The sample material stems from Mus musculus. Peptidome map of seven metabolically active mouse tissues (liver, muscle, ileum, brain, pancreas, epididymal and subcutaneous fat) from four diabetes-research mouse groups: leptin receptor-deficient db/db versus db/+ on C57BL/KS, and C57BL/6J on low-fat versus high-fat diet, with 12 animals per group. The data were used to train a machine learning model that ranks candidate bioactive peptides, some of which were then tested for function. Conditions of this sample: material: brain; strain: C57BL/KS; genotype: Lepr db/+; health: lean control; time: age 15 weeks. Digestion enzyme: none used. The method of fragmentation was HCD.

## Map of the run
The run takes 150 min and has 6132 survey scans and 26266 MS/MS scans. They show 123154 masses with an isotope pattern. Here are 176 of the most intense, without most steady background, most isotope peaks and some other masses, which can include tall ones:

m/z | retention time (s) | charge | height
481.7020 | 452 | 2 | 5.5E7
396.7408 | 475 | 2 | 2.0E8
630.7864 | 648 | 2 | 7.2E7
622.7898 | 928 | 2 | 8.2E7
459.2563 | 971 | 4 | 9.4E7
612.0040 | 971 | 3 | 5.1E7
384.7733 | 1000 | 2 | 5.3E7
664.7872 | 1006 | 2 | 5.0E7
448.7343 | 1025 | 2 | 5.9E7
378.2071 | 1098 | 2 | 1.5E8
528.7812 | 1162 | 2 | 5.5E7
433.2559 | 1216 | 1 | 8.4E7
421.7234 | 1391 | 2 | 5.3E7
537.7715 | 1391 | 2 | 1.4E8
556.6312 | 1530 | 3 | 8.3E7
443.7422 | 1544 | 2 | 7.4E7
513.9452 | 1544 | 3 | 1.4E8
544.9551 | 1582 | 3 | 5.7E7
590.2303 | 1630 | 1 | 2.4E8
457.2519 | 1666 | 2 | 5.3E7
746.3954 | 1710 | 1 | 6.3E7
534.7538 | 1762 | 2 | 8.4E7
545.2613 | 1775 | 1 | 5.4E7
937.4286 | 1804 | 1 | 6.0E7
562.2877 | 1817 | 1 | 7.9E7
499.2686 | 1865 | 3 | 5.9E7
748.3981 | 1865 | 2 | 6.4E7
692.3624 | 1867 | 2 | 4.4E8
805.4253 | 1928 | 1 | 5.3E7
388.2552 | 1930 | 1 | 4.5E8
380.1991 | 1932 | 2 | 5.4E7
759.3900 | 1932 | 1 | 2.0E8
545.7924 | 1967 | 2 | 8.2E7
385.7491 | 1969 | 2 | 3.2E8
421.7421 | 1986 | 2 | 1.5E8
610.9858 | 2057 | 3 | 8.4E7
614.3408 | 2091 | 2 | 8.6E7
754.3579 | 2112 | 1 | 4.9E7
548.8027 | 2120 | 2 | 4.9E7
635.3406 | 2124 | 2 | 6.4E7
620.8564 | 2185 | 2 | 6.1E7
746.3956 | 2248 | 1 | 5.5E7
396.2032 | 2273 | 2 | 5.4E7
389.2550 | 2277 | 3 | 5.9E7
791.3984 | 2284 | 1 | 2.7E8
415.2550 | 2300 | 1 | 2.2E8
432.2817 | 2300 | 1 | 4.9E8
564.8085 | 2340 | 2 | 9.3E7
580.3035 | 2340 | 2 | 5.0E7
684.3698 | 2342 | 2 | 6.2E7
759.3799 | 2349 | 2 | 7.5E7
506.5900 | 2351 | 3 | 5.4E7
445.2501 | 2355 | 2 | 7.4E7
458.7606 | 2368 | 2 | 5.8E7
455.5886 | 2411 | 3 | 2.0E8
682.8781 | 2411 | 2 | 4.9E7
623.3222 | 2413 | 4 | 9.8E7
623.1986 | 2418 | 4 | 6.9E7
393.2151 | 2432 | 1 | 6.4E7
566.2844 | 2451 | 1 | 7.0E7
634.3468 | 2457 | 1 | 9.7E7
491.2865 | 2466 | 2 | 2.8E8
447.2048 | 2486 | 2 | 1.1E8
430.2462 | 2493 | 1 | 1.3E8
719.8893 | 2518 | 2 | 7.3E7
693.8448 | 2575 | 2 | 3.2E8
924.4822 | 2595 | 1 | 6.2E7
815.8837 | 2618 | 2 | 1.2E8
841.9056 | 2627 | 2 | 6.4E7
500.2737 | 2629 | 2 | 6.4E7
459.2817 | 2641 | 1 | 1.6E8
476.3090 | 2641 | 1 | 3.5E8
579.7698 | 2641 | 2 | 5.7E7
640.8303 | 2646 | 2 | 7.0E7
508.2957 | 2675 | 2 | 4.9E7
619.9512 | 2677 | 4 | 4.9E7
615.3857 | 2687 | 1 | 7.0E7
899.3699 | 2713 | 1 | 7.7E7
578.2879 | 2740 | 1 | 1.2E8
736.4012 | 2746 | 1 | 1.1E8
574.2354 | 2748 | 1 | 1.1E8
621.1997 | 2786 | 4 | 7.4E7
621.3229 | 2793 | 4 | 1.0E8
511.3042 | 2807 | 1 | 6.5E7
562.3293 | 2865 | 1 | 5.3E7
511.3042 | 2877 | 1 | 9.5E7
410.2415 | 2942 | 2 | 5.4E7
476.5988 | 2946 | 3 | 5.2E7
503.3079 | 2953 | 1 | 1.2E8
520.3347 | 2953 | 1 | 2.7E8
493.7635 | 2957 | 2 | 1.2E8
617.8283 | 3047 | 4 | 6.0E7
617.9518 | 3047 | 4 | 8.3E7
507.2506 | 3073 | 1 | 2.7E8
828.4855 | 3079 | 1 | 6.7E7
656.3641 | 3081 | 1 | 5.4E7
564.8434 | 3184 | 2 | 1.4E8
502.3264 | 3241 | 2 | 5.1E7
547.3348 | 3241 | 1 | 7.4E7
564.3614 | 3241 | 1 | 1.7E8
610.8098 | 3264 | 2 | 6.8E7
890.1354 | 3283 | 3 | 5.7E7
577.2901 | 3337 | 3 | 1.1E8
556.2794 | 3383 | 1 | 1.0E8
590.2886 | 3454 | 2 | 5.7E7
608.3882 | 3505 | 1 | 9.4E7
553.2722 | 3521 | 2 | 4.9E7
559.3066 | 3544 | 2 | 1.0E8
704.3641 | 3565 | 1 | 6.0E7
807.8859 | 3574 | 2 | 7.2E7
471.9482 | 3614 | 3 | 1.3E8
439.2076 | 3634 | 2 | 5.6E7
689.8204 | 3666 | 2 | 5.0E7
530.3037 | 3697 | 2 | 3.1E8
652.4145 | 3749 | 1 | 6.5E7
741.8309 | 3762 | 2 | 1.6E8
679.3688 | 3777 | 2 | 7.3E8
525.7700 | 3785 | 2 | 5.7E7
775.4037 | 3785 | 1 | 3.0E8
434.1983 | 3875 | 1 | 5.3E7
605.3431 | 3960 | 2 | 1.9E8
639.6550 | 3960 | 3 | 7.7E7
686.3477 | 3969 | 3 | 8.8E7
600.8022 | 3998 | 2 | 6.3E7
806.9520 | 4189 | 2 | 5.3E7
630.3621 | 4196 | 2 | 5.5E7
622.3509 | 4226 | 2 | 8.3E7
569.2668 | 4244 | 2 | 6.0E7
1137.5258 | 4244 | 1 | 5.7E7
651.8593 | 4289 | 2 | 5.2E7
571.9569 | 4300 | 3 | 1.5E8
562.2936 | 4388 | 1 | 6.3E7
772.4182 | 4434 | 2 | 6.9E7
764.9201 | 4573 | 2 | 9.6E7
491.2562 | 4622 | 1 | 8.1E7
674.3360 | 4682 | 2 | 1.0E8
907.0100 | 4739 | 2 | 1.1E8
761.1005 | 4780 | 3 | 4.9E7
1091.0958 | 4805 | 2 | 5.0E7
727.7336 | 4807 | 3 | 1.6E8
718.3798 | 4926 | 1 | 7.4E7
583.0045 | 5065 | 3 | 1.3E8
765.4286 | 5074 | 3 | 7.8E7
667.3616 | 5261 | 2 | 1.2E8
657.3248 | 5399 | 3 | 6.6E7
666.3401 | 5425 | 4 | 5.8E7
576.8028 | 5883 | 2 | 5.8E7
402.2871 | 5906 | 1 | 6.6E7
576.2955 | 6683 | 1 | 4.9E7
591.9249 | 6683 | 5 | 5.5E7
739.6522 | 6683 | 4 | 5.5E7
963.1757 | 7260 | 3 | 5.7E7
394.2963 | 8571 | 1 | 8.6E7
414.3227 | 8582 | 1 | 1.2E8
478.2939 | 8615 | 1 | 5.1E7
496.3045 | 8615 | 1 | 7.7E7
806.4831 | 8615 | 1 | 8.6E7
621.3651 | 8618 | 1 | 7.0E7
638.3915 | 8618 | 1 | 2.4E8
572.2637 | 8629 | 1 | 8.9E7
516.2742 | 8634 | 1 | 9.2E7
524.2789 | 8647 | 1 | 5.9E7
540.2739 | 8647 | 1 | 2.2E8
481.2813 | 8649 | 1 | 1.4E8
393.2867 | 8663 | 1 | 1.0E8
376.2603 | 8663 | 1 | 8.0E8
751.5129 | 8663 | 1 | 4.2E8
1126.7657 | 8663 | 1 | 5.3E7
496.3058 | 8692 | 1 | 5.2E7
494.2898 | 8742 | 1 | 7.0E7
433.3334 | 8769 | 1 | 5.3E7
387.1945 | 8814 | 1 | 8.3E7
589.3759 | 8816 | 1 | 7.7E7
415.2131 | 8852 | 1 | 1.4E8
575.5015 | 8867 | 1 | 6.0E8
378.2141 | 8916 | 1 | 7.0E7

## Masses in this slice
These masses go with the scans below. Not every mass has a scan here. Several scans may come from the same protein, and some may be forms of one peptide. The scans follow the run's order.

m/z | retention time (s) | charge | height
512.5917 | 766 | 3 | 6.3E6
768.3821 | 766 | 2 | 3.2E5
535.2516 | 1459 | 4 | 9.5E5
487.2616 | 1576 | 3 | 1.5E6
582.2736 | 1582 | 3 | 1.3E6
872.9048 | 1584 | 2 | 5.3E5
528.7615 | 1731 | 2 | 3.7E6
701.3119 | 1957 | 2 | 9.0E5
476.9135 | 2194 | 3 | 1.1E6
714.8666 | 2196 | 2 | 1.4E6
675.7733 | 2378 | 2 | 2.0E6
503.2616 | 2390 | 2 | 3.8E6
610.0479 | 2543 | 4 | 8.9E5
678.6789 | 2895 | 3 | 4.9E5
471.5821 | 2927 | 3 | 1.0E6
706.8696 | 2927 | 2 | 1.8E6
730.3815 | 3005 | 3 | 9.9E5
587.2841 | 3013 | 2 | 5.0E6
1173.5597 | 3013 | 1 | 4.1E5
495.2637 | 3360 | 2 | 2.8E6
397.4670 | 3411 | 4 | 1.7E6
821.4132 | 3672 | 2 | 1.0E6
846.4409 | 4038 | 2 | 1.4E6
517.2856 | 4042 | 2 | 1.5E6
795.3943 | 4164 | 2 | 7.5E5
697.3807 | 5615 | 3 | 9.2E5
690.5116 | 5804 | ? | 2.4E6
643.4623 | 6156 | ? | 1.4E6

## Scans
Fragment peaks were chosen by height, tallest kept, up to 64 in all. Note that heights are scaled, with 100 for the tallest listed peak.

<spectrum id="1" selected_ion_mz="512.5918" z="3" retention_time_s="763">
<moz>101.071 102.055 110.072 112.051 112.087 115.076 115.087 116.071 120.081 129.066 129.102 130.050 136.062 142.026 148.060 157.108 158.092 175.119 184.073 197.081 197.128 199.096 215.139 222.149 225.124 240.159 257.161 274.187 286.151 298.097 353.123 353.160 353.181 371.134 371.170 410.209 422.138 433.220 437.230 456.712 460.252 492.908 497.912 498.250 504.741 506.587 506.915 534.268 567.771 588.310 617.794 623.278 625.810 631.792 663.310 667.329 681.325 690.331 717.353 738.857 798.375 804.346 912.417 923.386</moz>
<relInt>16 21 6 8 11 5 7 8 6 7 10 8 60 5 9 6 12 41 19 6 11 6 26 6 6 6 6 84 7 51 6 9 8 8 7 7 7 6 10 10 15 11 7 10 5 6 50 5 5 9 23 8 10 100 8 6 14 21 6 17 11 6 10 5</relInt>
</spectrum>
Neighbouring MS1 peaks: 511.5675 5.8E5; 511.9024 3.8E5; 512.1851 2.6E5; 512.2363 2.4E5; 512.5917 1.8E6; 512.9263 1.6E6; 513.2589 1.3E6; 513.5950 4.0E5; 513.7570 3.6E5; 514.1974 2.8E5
Match: REFTEREQGEVR
Match probability: 99%
Fragment ions: [(101.071, "immonium Q"), (102.055, "immonium E"), (112.087, "immonium R-NH3"), (120.081, "immonium F"), (157.108, "y(1)-H2O"), (158.092, "y(1)-NH3"), (175.119, "y(1)"), (257.161, "y(2)-NH3"), (274.187, "y(2)"), (286.151, "b(2)"), (410.209, "b(6)(2+)"), (433.220, "b(3)"), (437.230, "y(7)(2+)"), (460.252, "y(4)"), (506.587, "prec-H2O(3+)"), (506.915, "prec-NH3(3+)"), (534.268, "b(4)"), (588.310, "y(5)"), (623.278, "b(10)-NH3(2+)"), (625.810, "y(10)(2+)"), (631.792, "b(10)(2+)"), (663.310, "b(5)"), (681.325, "b(11)(2+)"), (690.331, "y(11)(2+)"), (717.353, "y(6)")]

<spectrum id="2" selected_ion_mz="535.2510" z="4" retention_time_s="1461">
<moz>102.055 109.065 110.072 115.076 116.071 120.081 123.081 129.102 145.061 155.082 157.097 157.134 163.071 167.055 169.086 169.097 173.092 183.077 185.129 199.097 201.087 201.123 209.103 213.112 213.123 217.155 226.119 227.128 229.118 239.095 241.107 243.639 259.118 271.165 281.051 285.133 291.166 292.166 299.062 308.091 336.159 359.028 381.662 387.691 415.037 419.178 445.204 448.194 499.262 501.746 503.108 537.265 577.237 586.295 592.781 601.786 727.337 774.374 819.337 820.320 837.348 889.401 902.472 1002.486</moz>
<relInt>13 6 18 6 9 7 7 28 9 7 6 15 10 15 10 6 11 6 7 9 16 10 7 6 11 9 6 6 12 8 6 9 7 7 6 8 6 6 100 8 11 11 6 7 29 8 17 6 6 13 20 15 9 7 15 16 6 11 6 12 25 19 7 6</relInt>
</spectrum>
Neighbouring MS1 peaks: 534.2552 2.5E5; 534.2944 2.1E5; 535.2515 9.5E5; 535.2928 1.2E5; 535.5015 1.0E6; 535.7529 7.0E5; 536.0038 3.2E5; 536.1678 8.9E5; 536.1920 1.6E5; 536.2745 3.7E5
Match: QQHAEADGVEALDSTSHAKSG
Match probability: 99%
Fragment ions: [(102.055, "immonium E"), (110.072, "immonium H"), (145.061, "y(2)-H2O"), (163.071, "y(2)"), (173.092, "y(4)-NH3(2+)"), (291.166, "y(3)"), (381.662, "b(7)-H2O(2+)"), (387.691, "y(8)(2+)"), (419.178, "b(8)(2+)"), (445.204, "y(9)(2+)"), (448.194, "b(4)-NH3"), (499.262, "y(5)"), (501.746, "y(10)(2+)"), (537.265, "y(11)(2+)"), (577.237, "b(5)-NH3"), (586.295, "y(6)"), (592.781, "y(12)-H2O(2+)"), (601.786, "y(12)(2+)"), (774.374, "y(8)"), (819.337, "b(8)-H2O"), (820.320, "b(8)-NH3"), (837.348, "b(8)"), (889.401, "y(9)"), (1002.486, "y(10)")]

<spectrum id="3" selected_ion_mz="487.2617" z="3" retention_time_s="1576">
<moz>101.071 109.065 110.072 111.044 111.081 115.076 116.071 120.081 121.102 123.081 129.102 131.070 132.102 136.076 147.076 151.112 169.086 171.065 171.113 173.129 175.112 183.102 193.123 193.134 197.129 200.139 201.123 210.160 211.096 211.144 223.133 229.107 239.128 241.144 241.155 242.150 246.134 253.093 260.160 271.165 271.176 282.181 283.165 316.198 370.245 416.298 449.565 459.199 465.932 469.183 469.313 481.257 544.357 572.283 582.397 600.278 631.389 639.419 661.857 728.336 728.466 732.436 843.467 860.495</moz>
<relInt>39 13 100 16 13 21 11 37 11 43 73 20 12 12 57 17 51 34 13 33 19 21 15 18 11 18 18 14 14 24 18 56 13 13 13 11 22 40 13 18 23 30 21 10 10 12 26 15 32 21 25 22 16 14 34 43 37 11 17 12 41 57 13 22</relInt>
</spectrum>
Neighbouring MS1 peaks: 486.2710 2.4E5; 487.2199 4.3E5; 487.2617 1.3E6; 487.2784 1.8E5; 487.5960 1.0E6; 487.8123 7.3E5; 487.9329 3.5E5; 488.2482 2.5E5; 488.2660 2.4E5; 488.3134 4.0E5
Match: HDSFIQTSQKRI
Match probability: 99%
Fragment ions: [(101.071, "immonium Q"), (110.072, "immonium H"), (120.081, "immonium F"), (132.102, "y(1)"), (200.139, "y(3)-NH3(2+)"), (253.093, "b(2)"), (271.176, "y(2)-NH3"), (316.198, "y(5)(2+)"), (416.298, "y(3)"), (469.183, "b(4)-H2O"), (481.257, "prec-H2O(3+)"), (544.357, "y(4)"), (572.283, "a(5)"), (600.278, "b(5)"), (631.389, "y(5)"), (661.857, "y(11)(2+)"), (728.336, "b(6)"), (732.436, "y(6)"), (843.467, "y(7)-NH3"), (860.495, "y(7)")]

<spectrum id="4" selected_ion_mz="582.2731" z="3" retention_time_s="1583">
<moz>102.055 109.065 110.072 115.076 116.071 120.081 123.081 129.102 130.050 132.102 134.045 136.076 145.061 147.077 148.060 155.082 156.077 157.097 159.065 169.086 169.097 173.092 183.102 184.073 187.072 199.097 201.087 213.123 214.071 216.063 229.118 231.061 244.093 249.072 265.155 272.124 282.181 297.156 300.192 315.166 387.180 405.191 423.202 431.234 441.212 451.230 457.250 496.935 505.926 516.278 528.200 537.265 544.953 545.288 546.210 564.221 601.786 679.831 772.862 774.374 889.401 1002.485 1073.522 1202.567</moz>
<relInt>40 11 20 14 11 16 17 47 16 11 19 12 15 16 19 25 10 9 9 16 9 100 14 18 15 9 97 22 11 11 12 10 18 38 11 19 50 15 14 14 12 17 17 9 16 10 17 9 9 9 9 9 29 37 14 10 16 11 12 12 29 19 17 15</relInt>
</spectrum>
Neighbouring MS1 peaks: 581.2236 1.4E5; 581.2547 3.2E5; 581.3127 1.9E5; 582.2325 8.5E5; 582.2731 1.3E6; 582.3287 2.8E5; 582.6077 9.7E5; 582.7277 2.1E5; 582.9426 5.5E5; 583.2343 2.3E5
Compared with scan 2, this peptide measures about 393.18 Da lighter. Shared peaks include scan 2's y(8), y(9), y(10), y(11)(2+) and y(12)(2+).
Match: AEADGVEALDSTSHAKSG
Match probability: 90%
Fragment ions: [(102.055, "immonium E"), (110.072, "immonium H"), (145.061, "y(2)-H2O"), (173.092, "a(2)"), (201.087, "b(2)"), (244.093, "int ADG"), (272.124, "b(3)"), (537.265, "y(11)(2+)"), (601.786, "y(12)(2+)"), (679.831, "y(14)(2+)"), (772.862, "y(16)(2+)"), (774.374, "y(8)"), (889.401, "y(9)"), (1002.485, "y(10)"), (1073.522, "y(11)"), (1202.567, "y(12)")]

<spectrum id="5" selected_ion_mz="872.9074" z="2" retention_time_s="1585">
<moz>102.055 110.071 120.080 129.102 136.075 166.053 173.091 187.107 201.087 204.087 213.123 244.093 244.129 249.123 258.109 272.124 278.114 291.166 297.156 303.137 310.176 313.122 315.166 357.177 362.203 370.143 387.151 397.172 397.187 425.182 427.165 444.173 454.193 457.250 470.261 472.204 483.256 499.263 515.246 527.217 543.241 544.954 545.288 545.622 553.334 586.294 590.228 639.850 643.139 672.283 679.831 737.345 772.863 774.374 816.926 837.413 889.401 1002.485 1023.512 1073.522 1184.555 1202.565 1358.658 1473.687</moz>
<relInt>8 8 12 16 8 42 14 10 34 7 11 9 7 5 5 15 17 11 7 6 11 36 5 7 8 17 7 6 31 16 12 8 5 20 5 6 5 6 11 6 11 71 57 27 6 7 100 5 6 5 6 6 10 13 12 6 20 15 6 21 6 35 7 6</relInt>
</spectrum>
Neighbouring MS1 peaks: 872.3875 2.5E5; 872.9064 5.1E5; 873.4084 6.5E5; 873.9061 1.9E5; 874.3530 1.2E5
Same neutral mass as scan 4, in a different charge state and at about the same time. The peaks in common include that scan's b(3), y(8), y(9), y(10), y(11), y(12), y(14)(2+) and y(16)(2+).
Match: AEADGVEALDSTSHAKSG
Match probability: 99%
Fragment ions: [(102.055, "immonium E"), (110.071, "immonium H"), (173.091, "a(2)"), (201.087, "b(2)"), (244.093, "int ADG"), (244.129, "a(3)"), (272.124, "b(3)"), (291.166, "y(3)"), (357.177, "int GVEA"), (362.203, "y(4)"), (387.151, "b(4)"), (444.173, "b(5)"), (499.263, "y(5)"), (515.246, "a(6)"), (543.241, "b(6)"), (586.294, "y(6)"), (672.283, "b(7)"), (679.831, "y(14)(2+)"), (737.345, "y(15)(2+)"), (772.863, "y(16)(2+)"), (774.374, "y(8)"), (889.401, "y(9)"), (1002.485, "y(10)"), (1073.522, "y(11)"), (1184.555, "y(12)-H2O"), (1202.565, "y(12)"), (1358.658, "y(14)"), (1473.687, "y(15)")]

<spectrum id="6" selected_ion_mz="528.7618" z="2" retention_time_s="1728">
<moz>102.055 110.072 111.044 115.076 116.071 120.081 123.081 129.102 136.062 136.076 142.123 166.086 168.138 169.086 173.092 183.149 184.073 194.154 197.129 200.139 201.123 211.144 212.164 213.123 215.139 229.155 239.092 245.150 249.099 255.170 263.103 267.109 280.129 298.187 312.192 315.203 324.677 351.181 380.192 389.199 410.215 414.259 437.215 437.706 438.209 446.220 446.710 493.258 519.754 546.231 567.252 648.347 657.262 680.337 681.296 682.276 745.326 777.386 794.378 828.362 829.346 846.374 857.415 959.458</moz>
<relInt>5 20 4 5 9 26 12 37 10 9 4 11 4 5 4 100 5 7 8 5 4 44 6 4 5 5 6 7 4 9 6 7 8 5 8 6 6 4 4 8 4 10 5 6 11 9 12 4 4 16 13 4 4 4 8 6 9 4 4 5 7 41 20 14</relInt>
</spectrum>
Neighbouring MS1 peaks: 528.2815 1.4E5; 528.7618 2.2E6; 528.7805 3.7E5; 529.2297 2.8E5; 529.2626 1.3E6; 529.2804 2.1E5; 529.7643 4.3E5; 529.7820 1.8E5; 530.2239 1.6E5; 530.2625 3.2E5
Match: PLTAQHENF
Match probability: 99%
Fragment ions: [(102.055, "immonium E"), (110.072, "immonium H"), (120.081, "immonium F"), (166.086, "y(1)"), (173.092, "int TA"), (183.149, "a(2)"), (197.129, "int LT-H2O"), (211.144, "b(2)"), (215.139, "int LT"), (249.099, "int HE-H2O"), (263.103, "y(2)-NH3"), (267.109, "int HE"), (280.129, "y(2)"), (312.192, "b(3)"), (324.677, "b(6)(2+)"), (380.192, "b(7)-H2O(2+)"), (389.199, "b(7)(2+)"), (437.215, "b(8)-H2O(2+)"), (437.706, "b(8)-NH3(2+)"), (438.209, "int TAQH"), (446.220, "b(8)(2+)"), (519.754, "prec-H2O(2+)"), (546.231, "y(4)"), (648.347, "b(6)"), (657.262, "y(5)-NH3"), (745.326, "y(6)"), (777.386, "b(7)"), (828.362, "y(7)-H2O"), (829.346, "y(7)-NH3"), (846.374, "y(7)"), (959.458, "y(8)")]

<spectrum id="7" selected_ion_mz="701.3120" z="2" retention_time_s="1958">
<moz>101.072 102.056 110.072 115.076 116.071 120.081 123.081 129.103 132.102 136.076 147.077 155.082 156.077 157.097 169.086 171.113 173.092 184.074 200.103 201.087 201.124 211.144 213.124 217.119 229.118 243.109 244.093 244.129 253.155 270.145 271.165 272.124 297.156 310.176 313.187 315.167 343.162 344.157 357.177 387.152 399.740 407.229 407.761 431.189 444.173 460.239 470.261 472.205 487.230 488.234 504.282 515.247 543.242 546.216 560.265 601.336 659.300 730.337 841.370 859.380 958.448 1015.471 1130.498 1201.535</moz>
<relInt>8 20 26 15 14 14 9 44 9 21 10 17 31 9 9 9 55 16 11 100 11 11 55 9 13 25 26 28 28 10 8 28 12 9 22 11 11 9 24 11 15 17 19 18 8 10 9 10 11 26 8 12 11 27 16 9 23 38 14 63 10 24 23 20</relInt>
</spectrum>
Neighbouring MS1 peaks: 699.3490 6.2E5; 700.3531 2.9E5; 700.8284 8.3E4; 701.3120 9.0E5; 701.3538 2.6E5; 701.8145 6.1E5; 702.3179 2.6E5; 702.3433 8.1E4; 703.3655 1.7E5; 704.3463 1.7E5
Relative to scan 4, the neutral mass is about 343.19 Da lighter. Recurring here: scan 4's b(2) and b(3). Moved by the same mass: scan 4's y(8) to 431.189 (y(4) here), y(9) to 546.216 (y(5) here), y(10) to 659.300 (y(6) here), y(11) to 730.337 (y(7) here), y(12) to 859.380 (y(8) here).
Match: AEADGVEALDSTSH
Match probability: 99%
Fragment ions: [(102.056, "immonium E"), (110.072, "immonium H"), (129.103, "int GV-CO"), (156.077, "y(1)"), (157.097, "int GV"), (173.092, "a(2)"), (201.087, "b(2)"), (201.124, "int VE-CO"), (229.118, "int VE"), (243.109, "y(2)"), (244.093, "int ADG"), (244.129, "a(3)"), (272.124, "b(3)"), (343.162, "int ADGV"), (344.157, "y(3)"), (357.177, "int GVEA"), (387.152, "b(4)"), (431.189, "y(4)"), (444.173, "b(5)"), (515.247, "a(6)"), (543.242, "b(6)"), (546.216, "y(5)"), (659.300, "y(6)"), (730.337, "y(7)"), (841.370, "y(8)-H2O"), (859.380, "y(8)"), (958.448, "y(9)"), (1015.471, "y(10)"), (1130.498, "y(11)"), (1201.535, "y(12)")]

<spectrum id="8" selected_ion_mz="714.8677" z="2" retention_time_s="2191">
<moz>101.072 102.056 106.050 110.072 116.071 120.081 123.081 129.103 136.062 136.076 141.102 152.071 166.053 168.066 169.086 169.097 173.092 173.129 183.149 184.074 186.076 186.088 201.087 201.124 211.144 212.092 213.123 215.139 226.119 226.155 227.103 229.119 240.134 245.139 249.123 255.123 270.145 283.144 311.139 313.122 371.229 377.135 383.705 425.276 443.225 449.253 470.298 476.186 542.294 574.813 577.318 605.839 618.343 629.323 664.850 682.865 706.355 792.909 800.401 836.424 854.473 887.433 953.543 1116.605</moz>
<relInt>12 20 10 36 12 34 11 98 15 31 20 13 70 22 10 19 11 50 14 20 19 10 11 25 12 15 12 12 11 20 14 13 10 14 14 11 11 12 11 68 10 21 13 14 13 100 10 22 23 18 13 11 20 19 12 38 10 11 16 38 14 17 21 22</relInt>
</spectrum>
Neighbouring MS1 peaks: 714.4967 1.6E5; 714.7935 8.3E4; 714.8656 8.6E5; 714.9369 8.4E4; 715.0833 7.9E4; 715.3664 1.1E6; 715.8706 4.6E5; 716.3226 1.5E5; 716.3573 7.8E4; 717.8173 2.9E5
Match: KGQEVSPKVYFM(ox)
Match probability: 99%
Fragment ions: [(101.072, "immonium Q"), (102.056, "immonium E"), (120.081, "immonium F"), (136.076, "immonium Y"), (166.053, "y(1)"), (169.097, "b(2)-NH3"), (249.123, "y(2)-CH4SO"), (313.122, "y(2)"), (443.225, "b(4)"), (476.186, "y(3)"), (542.294, "b(5)"), (629.323, "b(6)"), (682.865, "prec-CH4SO(2+)"), (706.355, "prec-NH3(2+)"), (800.401, "y(6)"), (854.473, "b(8)"), (887.433, "y(7)"), (953.543, "b(9)"), (1116.605, "b(10)")]

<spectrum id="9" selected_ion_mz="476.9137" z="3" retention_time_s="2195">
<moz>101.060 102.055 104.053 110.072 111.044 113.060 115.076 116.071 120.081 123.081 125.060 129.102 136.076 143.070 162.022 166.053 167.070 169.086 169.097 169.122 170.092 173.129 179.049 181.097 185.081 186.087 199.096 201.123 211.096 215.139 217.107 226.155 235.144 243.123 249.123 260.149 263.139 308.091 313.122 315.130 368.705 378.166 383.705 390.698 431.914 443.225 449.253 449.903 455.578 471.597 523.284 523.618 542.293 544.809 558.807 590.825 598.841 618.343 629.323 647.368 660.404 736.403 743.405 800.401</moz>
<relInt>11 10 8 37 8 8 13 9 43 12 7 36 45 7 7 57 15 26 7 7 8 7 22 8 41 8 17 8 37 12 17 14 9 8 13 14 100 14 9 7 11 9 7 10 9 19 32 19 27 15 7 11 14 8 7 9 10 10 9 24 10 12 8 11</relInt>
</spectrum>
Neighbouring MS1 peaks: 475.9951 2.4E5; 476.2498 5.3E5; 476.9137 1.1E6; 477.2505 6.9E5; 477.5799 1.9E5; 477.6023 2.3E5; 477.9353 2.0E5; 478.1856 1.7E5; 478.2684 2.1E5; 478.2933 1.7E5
Same neutral mass as scan 8, in a different charge state and at about the same time. Shared peaks include that scan's b(4), b(5), b(6), y(1), y(2) and y(6).
Match: KGQEVSPKVYFM(ox)
Match probability: 90%
Fragment ions: [(102.055, "immonium E"), (104.053, "immonium M"), (120.081, "immonium F"), (136.076, "immonium Y"), (166.053, "y(1)"), (169.097, "b(2)-NH3"), (249.123, "y(2)-CH4SO"), (263.139, "b(5)-NH3(2+)"), (313.122, "y(2)"), (315.130, "int GQE"), (443.225, "b(4)"), (455.578, "prec-CH4SO(3+)"), (542.293, "b(5)"), (558.807, "b(10)(2+)"), (629.323, "b(6)"), (736.403, "y(6)-CH4SO"), (800.401, "y(6)")]

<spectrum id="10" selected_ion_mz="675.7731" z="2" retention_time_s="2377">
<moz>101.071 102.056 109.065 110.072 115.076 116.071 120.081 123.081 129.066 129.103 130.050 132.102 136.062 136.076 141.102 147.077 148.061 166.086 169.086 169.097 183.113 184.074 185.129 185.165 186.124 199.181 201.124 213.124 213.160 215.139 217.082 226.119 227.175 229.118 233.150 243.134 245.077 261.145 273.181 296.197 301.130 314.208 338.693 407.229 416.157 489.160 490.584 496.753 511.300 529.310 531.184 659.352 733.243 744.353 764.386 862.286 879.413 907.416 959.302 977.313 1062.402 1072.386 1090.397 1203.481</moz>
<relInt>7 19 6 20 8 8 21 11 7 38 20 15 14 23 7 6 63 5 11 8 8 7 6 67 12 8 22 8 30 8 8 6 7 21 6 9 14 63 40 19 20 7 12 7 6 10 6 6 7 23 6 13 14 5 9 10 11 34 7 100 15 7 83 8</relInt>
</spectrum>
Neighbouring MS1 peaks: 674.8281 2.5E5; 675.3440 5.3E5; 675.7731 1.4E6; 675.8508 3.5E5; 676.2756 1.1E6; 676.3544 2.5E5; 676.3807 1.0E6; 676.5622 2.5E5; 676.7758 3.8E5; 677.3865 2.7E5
Match: YHDDSDEDLLE
Match probability: 99%
Fragment ions: [(102.056, "immonium E"), (110.072, "immonium H"), (130.050, "y(1)-H2O"), (136.076, "immonium Y"), (148.061, "y(1)"), (199.181, "int LL-CO"), (201.124, "int DL-CO"), (217.082, "int DE-CO"), (227.175, "int LL"), (229.118, "int DL"), (243.134, "y(2)-H2O"), (245.077, "int DE"), (261.145, "y(2)"), (301.130, "b(2)"), (416.157, "b(3)"), (489.160, "b(8)(2+)"), (531.184, "b(4)"), (733.243, "b(6)"), (862.286, "b(7)"), (959.302, "b(8)-H2O"), (977.313, "b(8)"), (1062.402, "a(9)"), (1072.386, "b(9)-H2O"), (1090.397, "b(9)"), (1203.481, "b(10)")]

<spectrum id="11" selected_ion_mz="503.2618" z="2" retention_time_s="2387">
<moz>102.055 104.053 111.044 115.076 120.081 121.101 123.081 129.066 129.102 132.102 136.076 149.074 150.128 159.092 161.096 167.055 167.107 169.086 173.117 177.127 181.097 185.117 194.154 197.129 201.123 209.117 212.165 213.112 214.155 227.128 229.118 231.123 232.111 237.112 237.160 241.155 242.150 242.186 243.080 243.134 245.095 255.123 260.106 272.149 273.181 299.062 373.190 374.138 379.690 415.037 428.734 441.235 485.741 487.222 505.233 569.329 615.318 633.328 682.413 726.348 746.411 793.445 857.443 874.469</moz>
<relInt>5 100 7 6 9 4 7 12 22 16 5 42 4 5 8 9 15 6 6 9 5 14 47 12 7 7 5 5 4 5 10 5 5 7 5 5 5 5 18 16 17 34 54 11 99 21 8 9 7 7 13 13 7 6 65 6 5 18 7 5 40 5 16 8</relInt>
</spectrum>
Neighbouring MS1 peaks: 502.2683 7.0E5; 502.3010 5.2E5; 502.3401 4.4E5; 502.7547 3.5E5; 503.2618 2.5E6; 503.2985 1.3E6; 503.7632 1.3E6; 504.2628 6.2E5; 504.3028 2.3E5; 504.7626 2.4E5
Match: MQLKPM(ox)EI
Match probability: 99%
Fragment ions: [(102.055, "immonium E"), (104.053, "immonium M"), (132.102, "y(1)"), (214.155, "int QL-CO"), (232.111, "a(2)"), (242.150, "int QL"), (242.186, "int LK"), (243.080, "b(2)-NH3"), (243.134, "y(2)-H2O"), (245.095, "int PM(ox)"), (260.106, "b(2)"), (373.190, "b(3)"), (374.138, "int PM(ox)E"), (428.734, "y(7)-H2O(2+)"), (441.235, "y(4)-CH4SO"), (487.222, "y(4)-H2O"), (505.233, "y(4)"), (569.329, "y(5)-CH4SO"), (615.318, "y(5)-H2O"), (633.328, "y(5)"), (682.413, "y(6)-CH4SO"), (746.411, "y(6)"), (857.443, "y(7)-NH3"), (874.469, "y(7)")]

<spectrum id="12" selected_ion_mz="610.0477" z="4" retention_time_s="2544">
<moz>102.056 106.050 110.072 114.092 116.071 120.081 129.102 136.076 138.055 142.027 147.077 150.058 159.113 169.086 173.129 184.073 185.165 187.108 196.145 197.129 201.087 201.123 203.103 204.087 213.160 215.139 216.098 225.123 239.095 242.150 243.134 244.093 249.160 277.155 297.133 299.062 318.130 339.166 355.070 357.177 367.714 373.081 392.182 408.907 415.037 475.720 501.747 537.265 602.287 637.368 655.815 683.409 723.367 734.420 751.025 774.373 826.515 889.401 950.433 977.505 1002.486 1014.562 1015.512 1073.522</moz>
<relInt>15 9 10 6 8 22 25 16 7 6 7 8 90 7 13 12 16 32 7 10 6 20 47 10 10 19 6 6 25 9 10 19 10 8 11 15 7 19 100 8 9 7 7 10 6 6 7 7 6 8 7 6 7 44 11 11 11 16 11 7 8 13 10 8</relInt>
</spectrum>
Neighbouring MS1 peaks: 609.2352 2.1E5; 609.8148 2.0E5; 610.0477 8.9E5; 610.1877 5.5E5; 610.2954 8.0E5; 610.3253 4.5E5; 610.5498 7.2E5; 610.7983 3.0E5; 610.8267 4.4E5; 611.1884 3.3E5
Compared with scan 2, the neutral mass is about 299.19 Da heavier. Shared peaks include scan 2's y(8), y(9), y(10), y(10)(2+) and y(11)(2+).
Match: SVLQQHAEADGVEALDSTSHAKSG
Match probability: 60%
Lower-ranked matches: other [40%]
Fragment ions: [(102.056, "immonium E"), (110.072, "immonium H"), (159.113, "a(2)"), (187.108, "b(2)"), (244.093, "int ADG"), (357.177, "int GVEA"), (501.747, "y(10)(2+)"), (537.265, "y(11)(2+)"), (751.025, "y(22)(3+)"), (774.373, "y(8)"), (889.401, "y(9)"), (1002.486, "y(10)"), (1073.522, "y(11)")]

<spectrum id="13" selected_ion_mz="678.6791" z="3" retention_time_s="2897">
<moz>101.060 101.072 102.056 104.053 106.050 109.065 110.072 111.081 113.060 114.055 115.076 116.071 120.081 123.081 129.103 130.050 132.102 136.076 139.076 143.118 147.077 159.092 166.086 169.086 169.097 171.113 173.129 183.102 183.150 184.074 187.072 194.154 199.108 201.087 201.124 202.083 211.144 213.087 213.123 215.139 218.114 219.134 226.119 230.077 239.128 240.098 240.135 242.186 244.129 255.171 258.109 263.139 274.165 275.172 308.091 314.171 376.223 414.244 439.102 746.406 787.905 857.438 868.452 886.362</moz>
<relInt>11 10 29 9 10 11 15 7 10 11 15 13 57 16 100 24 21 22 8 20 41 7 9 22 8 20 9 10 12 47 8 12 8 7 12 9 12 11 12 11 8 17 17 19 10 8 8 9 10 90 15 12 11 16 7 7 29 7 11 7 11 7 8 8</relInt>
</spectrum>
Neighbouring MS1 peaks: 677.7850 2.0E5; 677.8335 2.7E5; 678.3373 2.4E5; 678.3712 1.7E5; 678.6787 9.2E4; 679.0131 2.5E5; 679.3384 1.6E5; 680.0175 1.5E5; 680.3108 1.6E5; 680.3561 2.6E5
Match: VANNQDKLEFEDGSVLKQ
Match probability: 60%
Lower-ranked matches: other [40%]
Fragment ions: [(101.072, "immonium Q"), (102.056, "immonium E"), (120.081, "immonium F"), (130.050, "y(1)-NH3"), (143.118, "a(2)"), (147.077, "y(1)"), (171.113, "b(2)"), (275.172, "y(2)"), (746.406, "y(7)"), (857.438, "y(8)-H2O")]

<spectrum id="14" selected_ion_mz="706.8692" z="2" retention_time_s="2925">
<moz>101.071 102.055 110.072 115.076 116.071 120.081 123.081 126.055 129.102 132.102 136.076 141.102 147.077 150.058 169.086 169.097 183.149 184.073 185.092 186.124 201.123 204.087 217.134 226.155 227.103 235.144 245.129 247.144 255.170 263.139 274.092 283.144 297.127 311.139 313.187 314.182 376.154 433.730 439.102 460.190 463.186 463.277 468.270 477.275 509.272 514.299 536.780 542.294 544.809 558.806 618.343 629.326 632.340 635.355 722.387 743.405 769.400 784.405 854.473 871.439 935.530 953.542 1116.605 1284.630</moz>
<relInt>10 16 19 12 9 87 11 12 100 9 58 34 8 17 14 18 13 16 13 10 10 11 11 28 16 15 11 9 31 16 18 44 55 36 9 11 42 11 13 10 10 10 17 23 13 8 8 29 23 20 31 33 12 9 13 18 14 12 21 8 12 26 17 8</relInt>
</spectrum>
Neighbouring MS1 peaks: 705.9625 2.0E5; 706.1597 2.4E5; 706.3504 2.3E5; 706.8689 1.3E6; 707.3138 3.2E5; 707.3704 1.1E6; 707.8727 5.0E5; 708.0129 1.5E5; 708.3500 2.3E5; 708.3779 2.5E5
Against scan 9, this peptide measures about 16.00 Da lighter. Recurring here: scan 9's b(5), b(6) and b(10)(2+). Moved by the same mass: that scan's y(1) to 150.058, y(2) to 297.127, y(6) to 784.405.
Match: KGQEVSPKVYFM
Match probability: 99%
Fragment ions: [(101.071, "immonium Q"), (102.055, "immonium E"), (120.081, "immonium F"), (136.076, "immonium Y"), (150.058, "y(1)"), (169.097, "b(2)-NH3"), (186.124, "b(2)"), (297.127, "y(2)"), (313.187, "int SPK"), (314.182, "b(3)"), (460.190, "y(3)"), (468.270, "b(9)-H2O(2+)"), (477.275, "b(9)(2+)"), (514.299, "a(5)"), (542.294, "b(5)"), (558.806, "b(10)(2+)"), (629.326, "b(6)"), (632.340, "b(11)(2+)"), (635.355, "int PKVYF"), (784.405, "y(6)"), (854.473, "b(8)"), (871.439, "y(7)"), (935.530, "b(9)-H2O"), (953.542, "b(9)"), (1116.605, "b(10)"), (1284.630, "y(11)")]

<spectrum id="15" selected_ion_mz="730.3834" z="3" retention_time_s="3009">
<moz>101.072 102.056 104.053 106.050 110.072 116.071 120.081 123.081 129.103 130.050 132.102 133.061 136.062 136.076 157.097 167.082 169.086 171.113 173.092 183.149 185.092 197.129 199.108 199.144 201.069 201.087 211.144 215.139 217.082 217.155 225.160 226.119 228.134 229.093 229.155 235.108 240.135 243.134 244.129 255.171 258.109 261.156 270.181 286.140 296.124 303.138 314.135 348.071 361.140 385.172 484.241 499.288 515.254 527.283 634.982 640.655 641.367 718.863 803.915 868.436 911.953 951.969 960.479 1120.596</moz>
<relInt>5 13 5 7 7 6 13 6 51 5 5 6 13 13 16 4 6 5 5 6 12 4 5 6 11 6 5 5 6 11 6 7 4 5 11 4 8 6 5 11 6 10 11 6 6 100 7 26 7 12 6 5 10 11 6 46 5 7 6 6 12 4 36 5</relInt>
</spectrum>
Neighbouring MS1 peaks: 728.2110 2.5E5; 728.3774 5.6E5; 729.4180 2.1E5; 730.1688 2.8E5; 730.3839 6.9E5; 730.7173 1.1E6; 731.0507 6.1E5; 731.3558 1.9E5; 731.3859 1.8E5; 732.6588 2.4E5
Match: VGLPSEAVNMASSQTKTVQKN
Match probability: 90%
Fragment ions: [(101.072, "immonium Q"), (102.056, "immonium E"), (104.053, "immonium M"), (129.103, "a(2)"), (133.061, "y(1)"), (157.097, "b(2)"), (244.129, "y(2)-NH3"), (261.156, "y(2)"), (270.181, "b(3)"), (296.124, "int PSE-H2O"), (314.135, "int PSE"), (385.172, "int PSEA"), (484.241, "int PSEAV"), (640.655, "y(18)(3+)"), (718.863, "y(13)(2+)"), (803.915, "y(15)(2+)"), (868.436, "y(16)(2+)"), (911.953, "y(17)(2+)"), (951.969, "y(18)-NH3(2+)"), (960.479, "y(18)(2+)"), (1120.596, "y(10)")]

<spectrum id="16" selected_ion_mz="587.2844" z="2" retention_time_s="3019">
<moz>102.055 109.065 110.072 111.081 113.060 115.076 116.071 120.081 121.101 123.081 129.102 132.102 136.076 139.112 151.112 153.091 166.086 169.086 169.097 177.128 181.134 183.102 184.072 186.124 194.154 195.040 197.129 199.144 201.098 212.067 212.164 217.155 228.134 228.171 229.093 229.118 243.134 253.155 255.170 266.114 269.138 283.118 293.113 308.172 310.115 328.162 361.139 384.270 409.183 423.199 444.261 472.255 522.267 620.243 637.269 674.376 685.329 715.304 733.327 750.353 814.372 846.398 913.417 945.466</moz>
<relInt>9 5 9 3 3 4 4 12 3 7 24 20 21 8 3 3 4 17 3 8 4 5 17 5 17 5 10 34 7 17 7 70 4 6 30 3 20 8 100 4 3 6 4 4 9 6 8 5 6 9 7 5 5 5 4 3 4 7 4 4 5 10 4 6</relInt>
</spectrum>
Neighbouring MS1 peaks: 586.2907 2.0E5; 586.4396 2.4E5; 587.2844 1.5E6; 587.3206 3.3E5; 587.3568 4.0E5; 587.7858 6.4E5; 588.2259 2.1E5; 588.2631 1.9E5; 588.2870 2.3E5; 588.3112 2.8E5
Match: NNVDGHLYEL
Match probability: 99%
Fragment ions: [(102.055, "immonium E"), (110.072, "immonium H"), (132.102, "y(1)"), (136.076, "immonium Y"), (201.098, "a(2)"), (212.067, "b(2)-NH3"), (229.093, "b(2)"), (243.134, "y(2)-H2O"), (308.172, "int GHL"), (310.115, "int DGH"), (328.162, "b(3)"), (409.183, "int VDGH"), (423.199, "int DGHL"), (620.243, "b(6)-NH3"), (637.269, "b(6)"), (733.327, "b(7)-NH3"), (750.353, "b(7)"), (846.398, "y(7)"), (913.417, "b(8)"), (945.466, "y(8)")]

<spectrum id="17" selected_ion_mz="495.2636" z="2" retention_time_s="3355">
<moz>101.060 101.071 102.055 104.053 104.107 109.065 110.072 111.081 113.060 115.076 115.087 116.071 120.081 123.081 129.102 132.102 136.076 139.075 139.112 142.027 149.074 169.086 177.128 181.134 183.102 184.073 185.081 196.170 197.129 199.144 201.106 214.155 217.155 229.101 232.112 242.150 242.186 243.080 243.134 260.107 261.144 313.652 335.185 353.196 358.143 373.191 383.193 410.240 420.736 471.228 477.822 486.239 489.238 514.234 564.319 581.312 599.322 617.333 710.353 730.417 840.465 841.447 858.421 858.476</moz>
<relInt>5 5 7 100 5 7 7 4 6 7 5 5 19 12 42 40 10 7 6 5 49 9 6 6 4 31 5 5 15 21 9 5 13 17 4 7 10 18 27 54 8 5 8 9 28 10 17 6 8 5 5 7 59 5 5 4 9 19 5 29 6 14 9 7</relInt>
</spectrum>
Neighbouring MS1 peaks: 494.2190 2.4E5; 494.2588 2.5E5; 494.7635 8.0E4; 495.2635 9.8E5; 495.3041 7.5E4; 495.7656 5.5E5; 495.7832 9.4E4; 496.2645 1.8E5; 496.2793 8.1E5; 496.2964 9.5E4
Compared with scan 11, this peptide measures about 16.00 Da lighter. The peaks in common include that scan's b(2), b(3) and y(1). Shifted by that mass: scan 11's y(4) to 489.238, y(5) to 617.333, y(6) to 730.417, y(7) to 858.476.
Match: MQLKPMEI
Match probability: 99%
Fragment ions: [(101.071, "immonium Q"), (102.055, "immonium E"), (104.053, "immonium M"), (132.102, "y(1)"), (201.106, "int PM-CO"), (214.155, "int QL-CO"), (229.101, "int PM"), (232.112, "a(2)"), (242.150, "int QL"), (242.186, "int LK"), (243.080, "b(2)-NH3"), (243.134, "y(2)-H2O"), (260.107, "b(2)"), (261.144, "y(2)"), (358.143, "int PME"), (373.191, "b(3)"), (420.736, "y(7)-H2O(2+)"), (471.228, "y(4)-H2O"), (486.239, "int KPME"), (489.238, "y(4)"), (581.312, "b(5)-NH3"), (599.322, "y(5)-H2O"), (617.333, "y(5)"), (730.417, "y(6)"), (840.465, "y(7)-H2O"), (841.447, "y(7)-NH3"), (858.421, "b(7)"), (858.476, "y(7)")]

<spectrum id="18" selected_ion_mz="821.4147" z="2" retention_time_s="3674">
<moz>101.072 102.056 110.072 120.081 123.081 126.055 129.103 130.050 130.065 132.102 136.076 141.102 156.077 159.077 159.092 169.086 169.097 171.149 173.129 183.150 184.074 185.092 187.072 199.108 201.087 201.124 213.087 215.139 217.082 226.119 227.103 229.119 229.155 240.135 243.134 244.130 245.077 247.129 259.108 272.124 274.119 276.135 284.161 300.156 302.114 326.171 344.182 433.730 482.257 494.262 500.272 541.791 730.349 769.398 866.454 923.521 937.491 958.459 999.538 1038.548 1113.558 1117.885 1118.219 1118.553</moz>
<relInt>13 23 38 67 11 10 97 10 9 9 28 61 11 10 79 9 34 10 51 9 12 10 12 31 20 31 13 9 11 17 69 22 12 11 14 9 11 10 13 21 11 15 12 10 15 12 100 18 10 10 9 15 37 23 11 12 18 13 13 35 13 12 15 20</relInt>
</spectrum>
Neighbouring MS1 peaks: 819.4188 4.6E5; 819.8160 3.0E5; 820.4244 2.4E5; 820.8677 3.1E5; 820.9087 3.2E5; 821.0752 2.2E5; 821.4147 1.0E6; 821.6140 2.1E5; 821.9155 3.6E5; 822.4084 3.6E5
Match: AEALAEVLDPQNRES
Match probability: 90%
Fragment ions: [(101.072, "immonium Q"), (102.056, "immonium E"), (201.087, "b(2)"), (217.082, "y(2)-H2O"), (244.130, "a(3)"), (272.124, "b(3)"), (730.349, "y(6)"), (958.459, "y(8)")]

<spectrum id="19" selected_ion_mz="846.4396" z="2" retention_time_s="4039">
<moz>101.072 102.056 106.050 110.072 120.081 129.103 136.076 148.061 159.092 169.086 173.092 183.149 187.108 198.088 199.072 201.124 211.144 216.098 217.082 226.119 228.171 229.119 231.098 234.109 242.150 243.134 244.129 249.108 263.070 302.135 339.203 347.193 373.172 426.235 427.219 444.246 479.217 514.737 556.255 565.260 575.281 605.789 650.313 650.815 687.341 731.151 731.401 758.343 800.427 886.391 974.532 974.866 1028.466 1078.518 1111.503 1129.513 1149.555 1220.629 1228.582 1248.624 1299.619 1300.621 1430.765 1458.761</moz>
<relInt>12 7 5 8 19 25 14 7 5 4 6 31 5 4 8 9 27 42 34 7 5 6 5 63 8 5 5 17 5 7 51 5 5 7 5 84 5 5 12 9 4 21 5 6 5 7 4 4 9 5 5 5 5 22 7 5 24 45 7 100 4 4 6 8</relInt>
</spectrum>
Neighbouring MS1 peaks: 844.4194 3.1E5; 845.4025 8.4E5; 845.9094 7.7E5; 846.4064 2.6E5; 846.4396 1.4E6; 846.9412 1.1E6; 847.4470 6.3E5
Match: (ac)-ARTTSQLYDAVPIQS
Match probability: 99%
Fragment ions: [(101.072, "immonium Q"), (106.050, "y(1)"), (136.076, "immonium Y"), (183.149, "int PI-CO"), (211.144, "int PI"), (216.098, "y(2)-H2O"), (217.082, "y(2)-NH3"), (234.109, "y(2)"), (242.150, "int QL"), (339.203, "int PIQ"), (347.193, "y(3)"), (426.235, "y(4)-H2O"), (427.219, "y(4)-NH3"), (444.246, "y(4)"), (575.281, "b(10)(2+)"), (687.341, "b(6)"), (800.427, "b(7)"), (1078.518, "b(9)"), (1149.555, "b(10)"), (1220.629, "y(11)"), (1248.624, "b(11)"), (1430.765, "a(13)"), (1458.761, "b(13)")]

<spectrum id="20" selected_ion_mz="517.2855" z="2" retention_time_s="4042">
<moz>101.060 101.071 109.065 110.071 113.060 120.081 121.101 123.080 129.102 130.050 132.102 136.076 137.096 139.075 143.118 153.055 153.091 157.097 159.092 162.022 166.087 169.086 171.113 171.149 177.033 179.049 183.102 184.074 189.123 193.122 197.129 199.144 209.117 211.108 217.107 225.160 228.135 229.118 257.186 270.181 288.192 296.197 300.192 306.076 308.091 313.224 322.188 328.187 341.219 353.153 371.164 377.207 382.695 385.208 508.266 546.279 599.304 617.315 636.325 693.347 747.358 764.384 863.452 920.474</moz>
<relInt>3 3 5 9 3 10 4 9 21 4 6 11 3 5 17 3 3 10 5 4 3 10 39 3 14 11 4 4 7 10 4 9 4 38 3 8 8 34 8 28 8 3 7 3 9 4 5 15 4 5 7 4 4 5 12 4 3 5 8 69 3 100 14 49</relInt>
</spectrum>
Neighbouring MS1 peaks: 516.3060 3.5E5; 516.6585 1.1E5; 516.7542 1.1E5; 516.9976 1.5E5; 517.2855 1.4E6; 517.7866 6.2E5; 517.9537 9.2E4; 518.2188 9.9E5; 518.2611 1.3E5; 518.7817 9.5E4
Match: LGVAGQWRF
Match probability: 99%
Fragment ions: [(101.071, "immonium Q"), (120.081, "immonium F"), (129.102, "int GV-CO"), (143.118, "a(2)"), (157.097, "int GV"), (159.092, "immonium W"), (166.087, "y(1)"), (171.113, "b(2)"), (228.135, "int GVA"), (270.181, "b(3)"), (313.224, "a(4)"), (322.188, "y(2)"), (341.219, "b(4)"), (382.695, "y(6)(2+)"), (508.266, "y(3)"), (636.325, "y(4)"), (693.347, "y(5)"), (747.358, "y(6)-NH3"), (764.384, "y(6)"), (863.452, "y(7)"), (920.474, "y(8)")]

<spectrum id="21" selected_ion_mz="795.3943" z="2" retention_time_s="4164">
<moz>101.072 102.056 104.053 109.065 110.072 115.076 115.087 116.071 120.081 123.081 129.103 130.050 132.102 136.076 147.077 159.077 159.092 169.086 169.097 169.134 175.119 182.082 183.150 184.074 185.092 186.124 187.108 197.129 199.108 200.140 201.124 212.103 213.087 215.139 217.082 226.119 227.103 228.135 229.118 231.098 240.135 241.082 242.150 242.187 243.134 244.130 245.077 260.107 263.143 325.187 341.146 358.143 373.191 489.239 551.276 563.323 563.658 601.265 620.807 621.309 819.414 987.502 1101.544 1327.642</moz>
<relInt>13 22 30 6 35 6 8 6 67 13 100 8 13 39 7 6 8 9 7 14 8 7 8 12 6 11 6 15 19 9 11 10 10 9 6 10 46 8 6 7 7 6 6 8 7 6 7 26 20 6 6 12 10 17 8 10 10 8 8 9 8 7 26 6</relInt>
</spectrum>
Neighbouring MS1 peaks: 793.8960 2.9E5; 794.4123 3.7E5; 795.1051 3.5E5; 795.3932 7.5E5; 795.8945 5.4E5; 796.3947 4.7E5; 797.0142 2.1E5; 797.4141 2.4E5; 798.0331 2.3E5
Compared with scan 11, this peptide measures about 584.27 Da heavier. Recurring here: scan 11's b(2), b(3) and y(1).
Match: MQLKPM(ox)EINPEML
Match probability: 99%
Fragment ions: [(101.072, "immonium Q"), (102.056, "immonium E"), (104.053, "immonium M"), (132.102, "y(1)"), (260.107, "b(2)"), (263.143, "y(2)"), (373.191, "b(3)"), (489.239, "y(4)"), (551.276, "b(9)(2+)"), (987.502, "b(8)"), (1101.544, "b(9)"), (1327.642, "b(11)")]

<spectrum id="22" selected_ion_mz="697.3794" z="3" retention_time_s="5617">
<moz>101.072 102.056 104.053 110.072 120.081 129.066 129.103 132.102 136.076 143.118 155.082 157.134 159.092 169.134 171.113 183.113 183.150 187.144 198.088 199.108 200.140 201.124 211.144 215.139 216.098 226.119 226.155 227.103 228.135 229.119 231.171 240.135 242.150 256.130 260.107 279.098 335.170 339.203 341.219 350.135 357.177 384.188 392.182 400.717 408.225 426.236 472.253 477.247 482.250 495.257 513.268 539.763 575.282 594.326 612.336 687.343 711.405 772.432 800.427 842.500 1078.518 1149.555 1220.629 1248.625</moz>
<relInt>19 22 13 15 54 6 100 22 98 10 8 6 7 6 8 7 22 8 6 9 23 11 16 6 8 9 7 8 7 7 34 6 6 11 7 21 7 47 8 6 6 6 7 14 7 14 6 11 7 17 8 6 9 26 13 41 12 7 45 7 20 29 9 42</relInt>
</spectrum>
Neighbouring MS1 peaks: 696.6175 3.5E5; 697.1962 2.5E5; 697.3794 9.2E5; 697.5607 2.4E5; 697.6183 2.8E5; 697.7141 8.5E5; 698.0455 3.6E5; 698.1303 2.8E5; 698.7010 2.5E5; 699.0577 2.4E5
Relative to scan 19, this peptide measures about 398.25 Da heavier. Recurring here: that scan's b(6), b(7), b(9), b(10), b(10)(2+) and b(11). Moved by the same mass: scan 19's y(4) to 842.500 (y(8) here).
Match: (ac)-ARTTSQLYDAVPIQSSVVL
Match probability: 99%
Fragment ions: [(101.072, "immonium Q"), (132.102, "y(1)"), (136.076, "immonium Y"), (231.171, "y(2)"), (335.170, "b(6)-H2O(2+)"), (339.203, "int PIQ"), (350.135, "int YDA"), (392.182, "int LYD"), (400.717, "b(7)(2+)"), (426.236, "int PIQS"), (472.253, "b(4)"), (482.250, "b(8)(2+)"), (513.268, "int PIQSS"), (539.763, "b(9)(2+)"), (575.282, "b(10)(2+)"), (612.336, "int PIQSSV"), (687.343, "b(6)"), (772.432, "a(7)"), (800.427, "b(7)"), (842.500, "y(8)"), (1078.518, "b(9)"), (1149.555, "b(10)"), (1220.629, "a(11)"), (1248.625, "b(11)")]

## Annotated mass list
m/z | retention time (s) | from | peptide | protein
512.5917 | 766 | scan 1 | REFTEREQGEVR | Uchl1
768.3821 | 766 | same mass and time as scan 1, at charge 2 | REFTEREQGEVR | Uchl1
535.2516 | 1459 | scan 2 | QQHAEADGVEALDSTSHAKSG | Sort1
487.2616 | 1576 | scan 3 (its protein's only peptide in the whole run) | HDSFIQTSQKRI | S100a11 (rests on one peptide)
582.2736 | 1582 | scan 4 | AEADGVEALDSTSHAKSG | Sort1
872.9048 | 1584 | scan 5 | AEADGVEALDSTSHAKSG | Sort1
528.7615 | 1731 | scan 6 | PLTAQHENF | Uchl1
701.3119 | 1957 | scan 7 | AEADGVEALDSTSH | Sort1
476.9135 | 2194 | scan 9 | KGQEVSPKVYFM(ox) | Uchl1
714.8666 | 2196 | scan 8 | KGQEVSPKVYFM(ox) | Uchl1
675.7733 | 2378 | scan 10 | YHDDSDEDLLE | Sort1
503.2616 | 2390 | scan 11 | MQLKPM(ox)EI | Uchl1
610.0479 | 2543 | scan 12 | SVLQQHAEADGVEALDSTSHAKSG (uncertain) | Sort1, if the peptide is right
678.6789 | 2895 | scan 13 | VANNQDKLEFEDGSVLKQ (uncertain) | Uchl1, if the peptide is right
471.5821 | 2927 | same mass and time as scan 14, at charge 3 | KGQEVSPKVYFM | Uchl1
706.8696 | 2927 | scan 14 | KGQEVSPKVYFM | Uchl1
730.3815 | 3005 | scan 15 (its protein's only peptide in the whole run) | VGLPSEAVNMASSQTKTVQKN | Overexpressed in colon carcinoma 1 protein homolog (P0C913) (rests on one peptide)
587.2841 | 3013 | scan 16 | NNVDGHLYEL | Uchl1
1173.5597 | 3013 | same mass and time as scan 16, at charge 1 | NNVDGHLYEL | Uchl1
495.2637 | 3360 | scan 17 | MQLKPMEI | Uchl1
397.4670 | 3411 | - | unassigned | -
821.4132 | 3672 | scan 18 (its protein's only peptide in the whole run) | AEALAEVLDPQNRES | Agrp (rests on one peptide)
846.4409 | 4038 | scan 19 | (ac)-ARTTSQLYDAVPIQS | Pdpk1
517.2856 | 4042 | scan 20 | LGVAGQWRF | Uchl1
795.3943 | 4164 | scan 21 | MQLKPM(ox)EINPEML | Uchl1
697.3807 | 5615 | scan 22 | (ac)-ARTTSQLYDAVPIQSSVVL | Pdpk1
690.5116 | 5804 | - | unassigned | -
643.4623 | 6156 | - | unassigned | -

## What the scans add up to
- Scans 1, 6, 8, 9, 11, 14, 16, 17, 20 and 21: 7 peptides of Ubiquitin carboxyl-terminal hydrolase isozyme L1 (Uchl1, Q9R0P9). These scans cover residues 1-13, 20-28, 54-62, 71-82, 166-175 and 202-213 of its 223 residues. Scan 13 may belong here too.
- Scans 2, 4, 5, 7 and 10: 4 peptides of Sortilin (Sort1, Q6PHU5). These scans cover residues 794-825 of its 825 residues. Scan 12 may belong here too.
- Scans 19 and 22: 2 peptides of 3-phosphoinositide-dependent protein kinase 1 (Pdpk1, Q9Z2A0). These scans cover residues 2-20 of its 559 residues.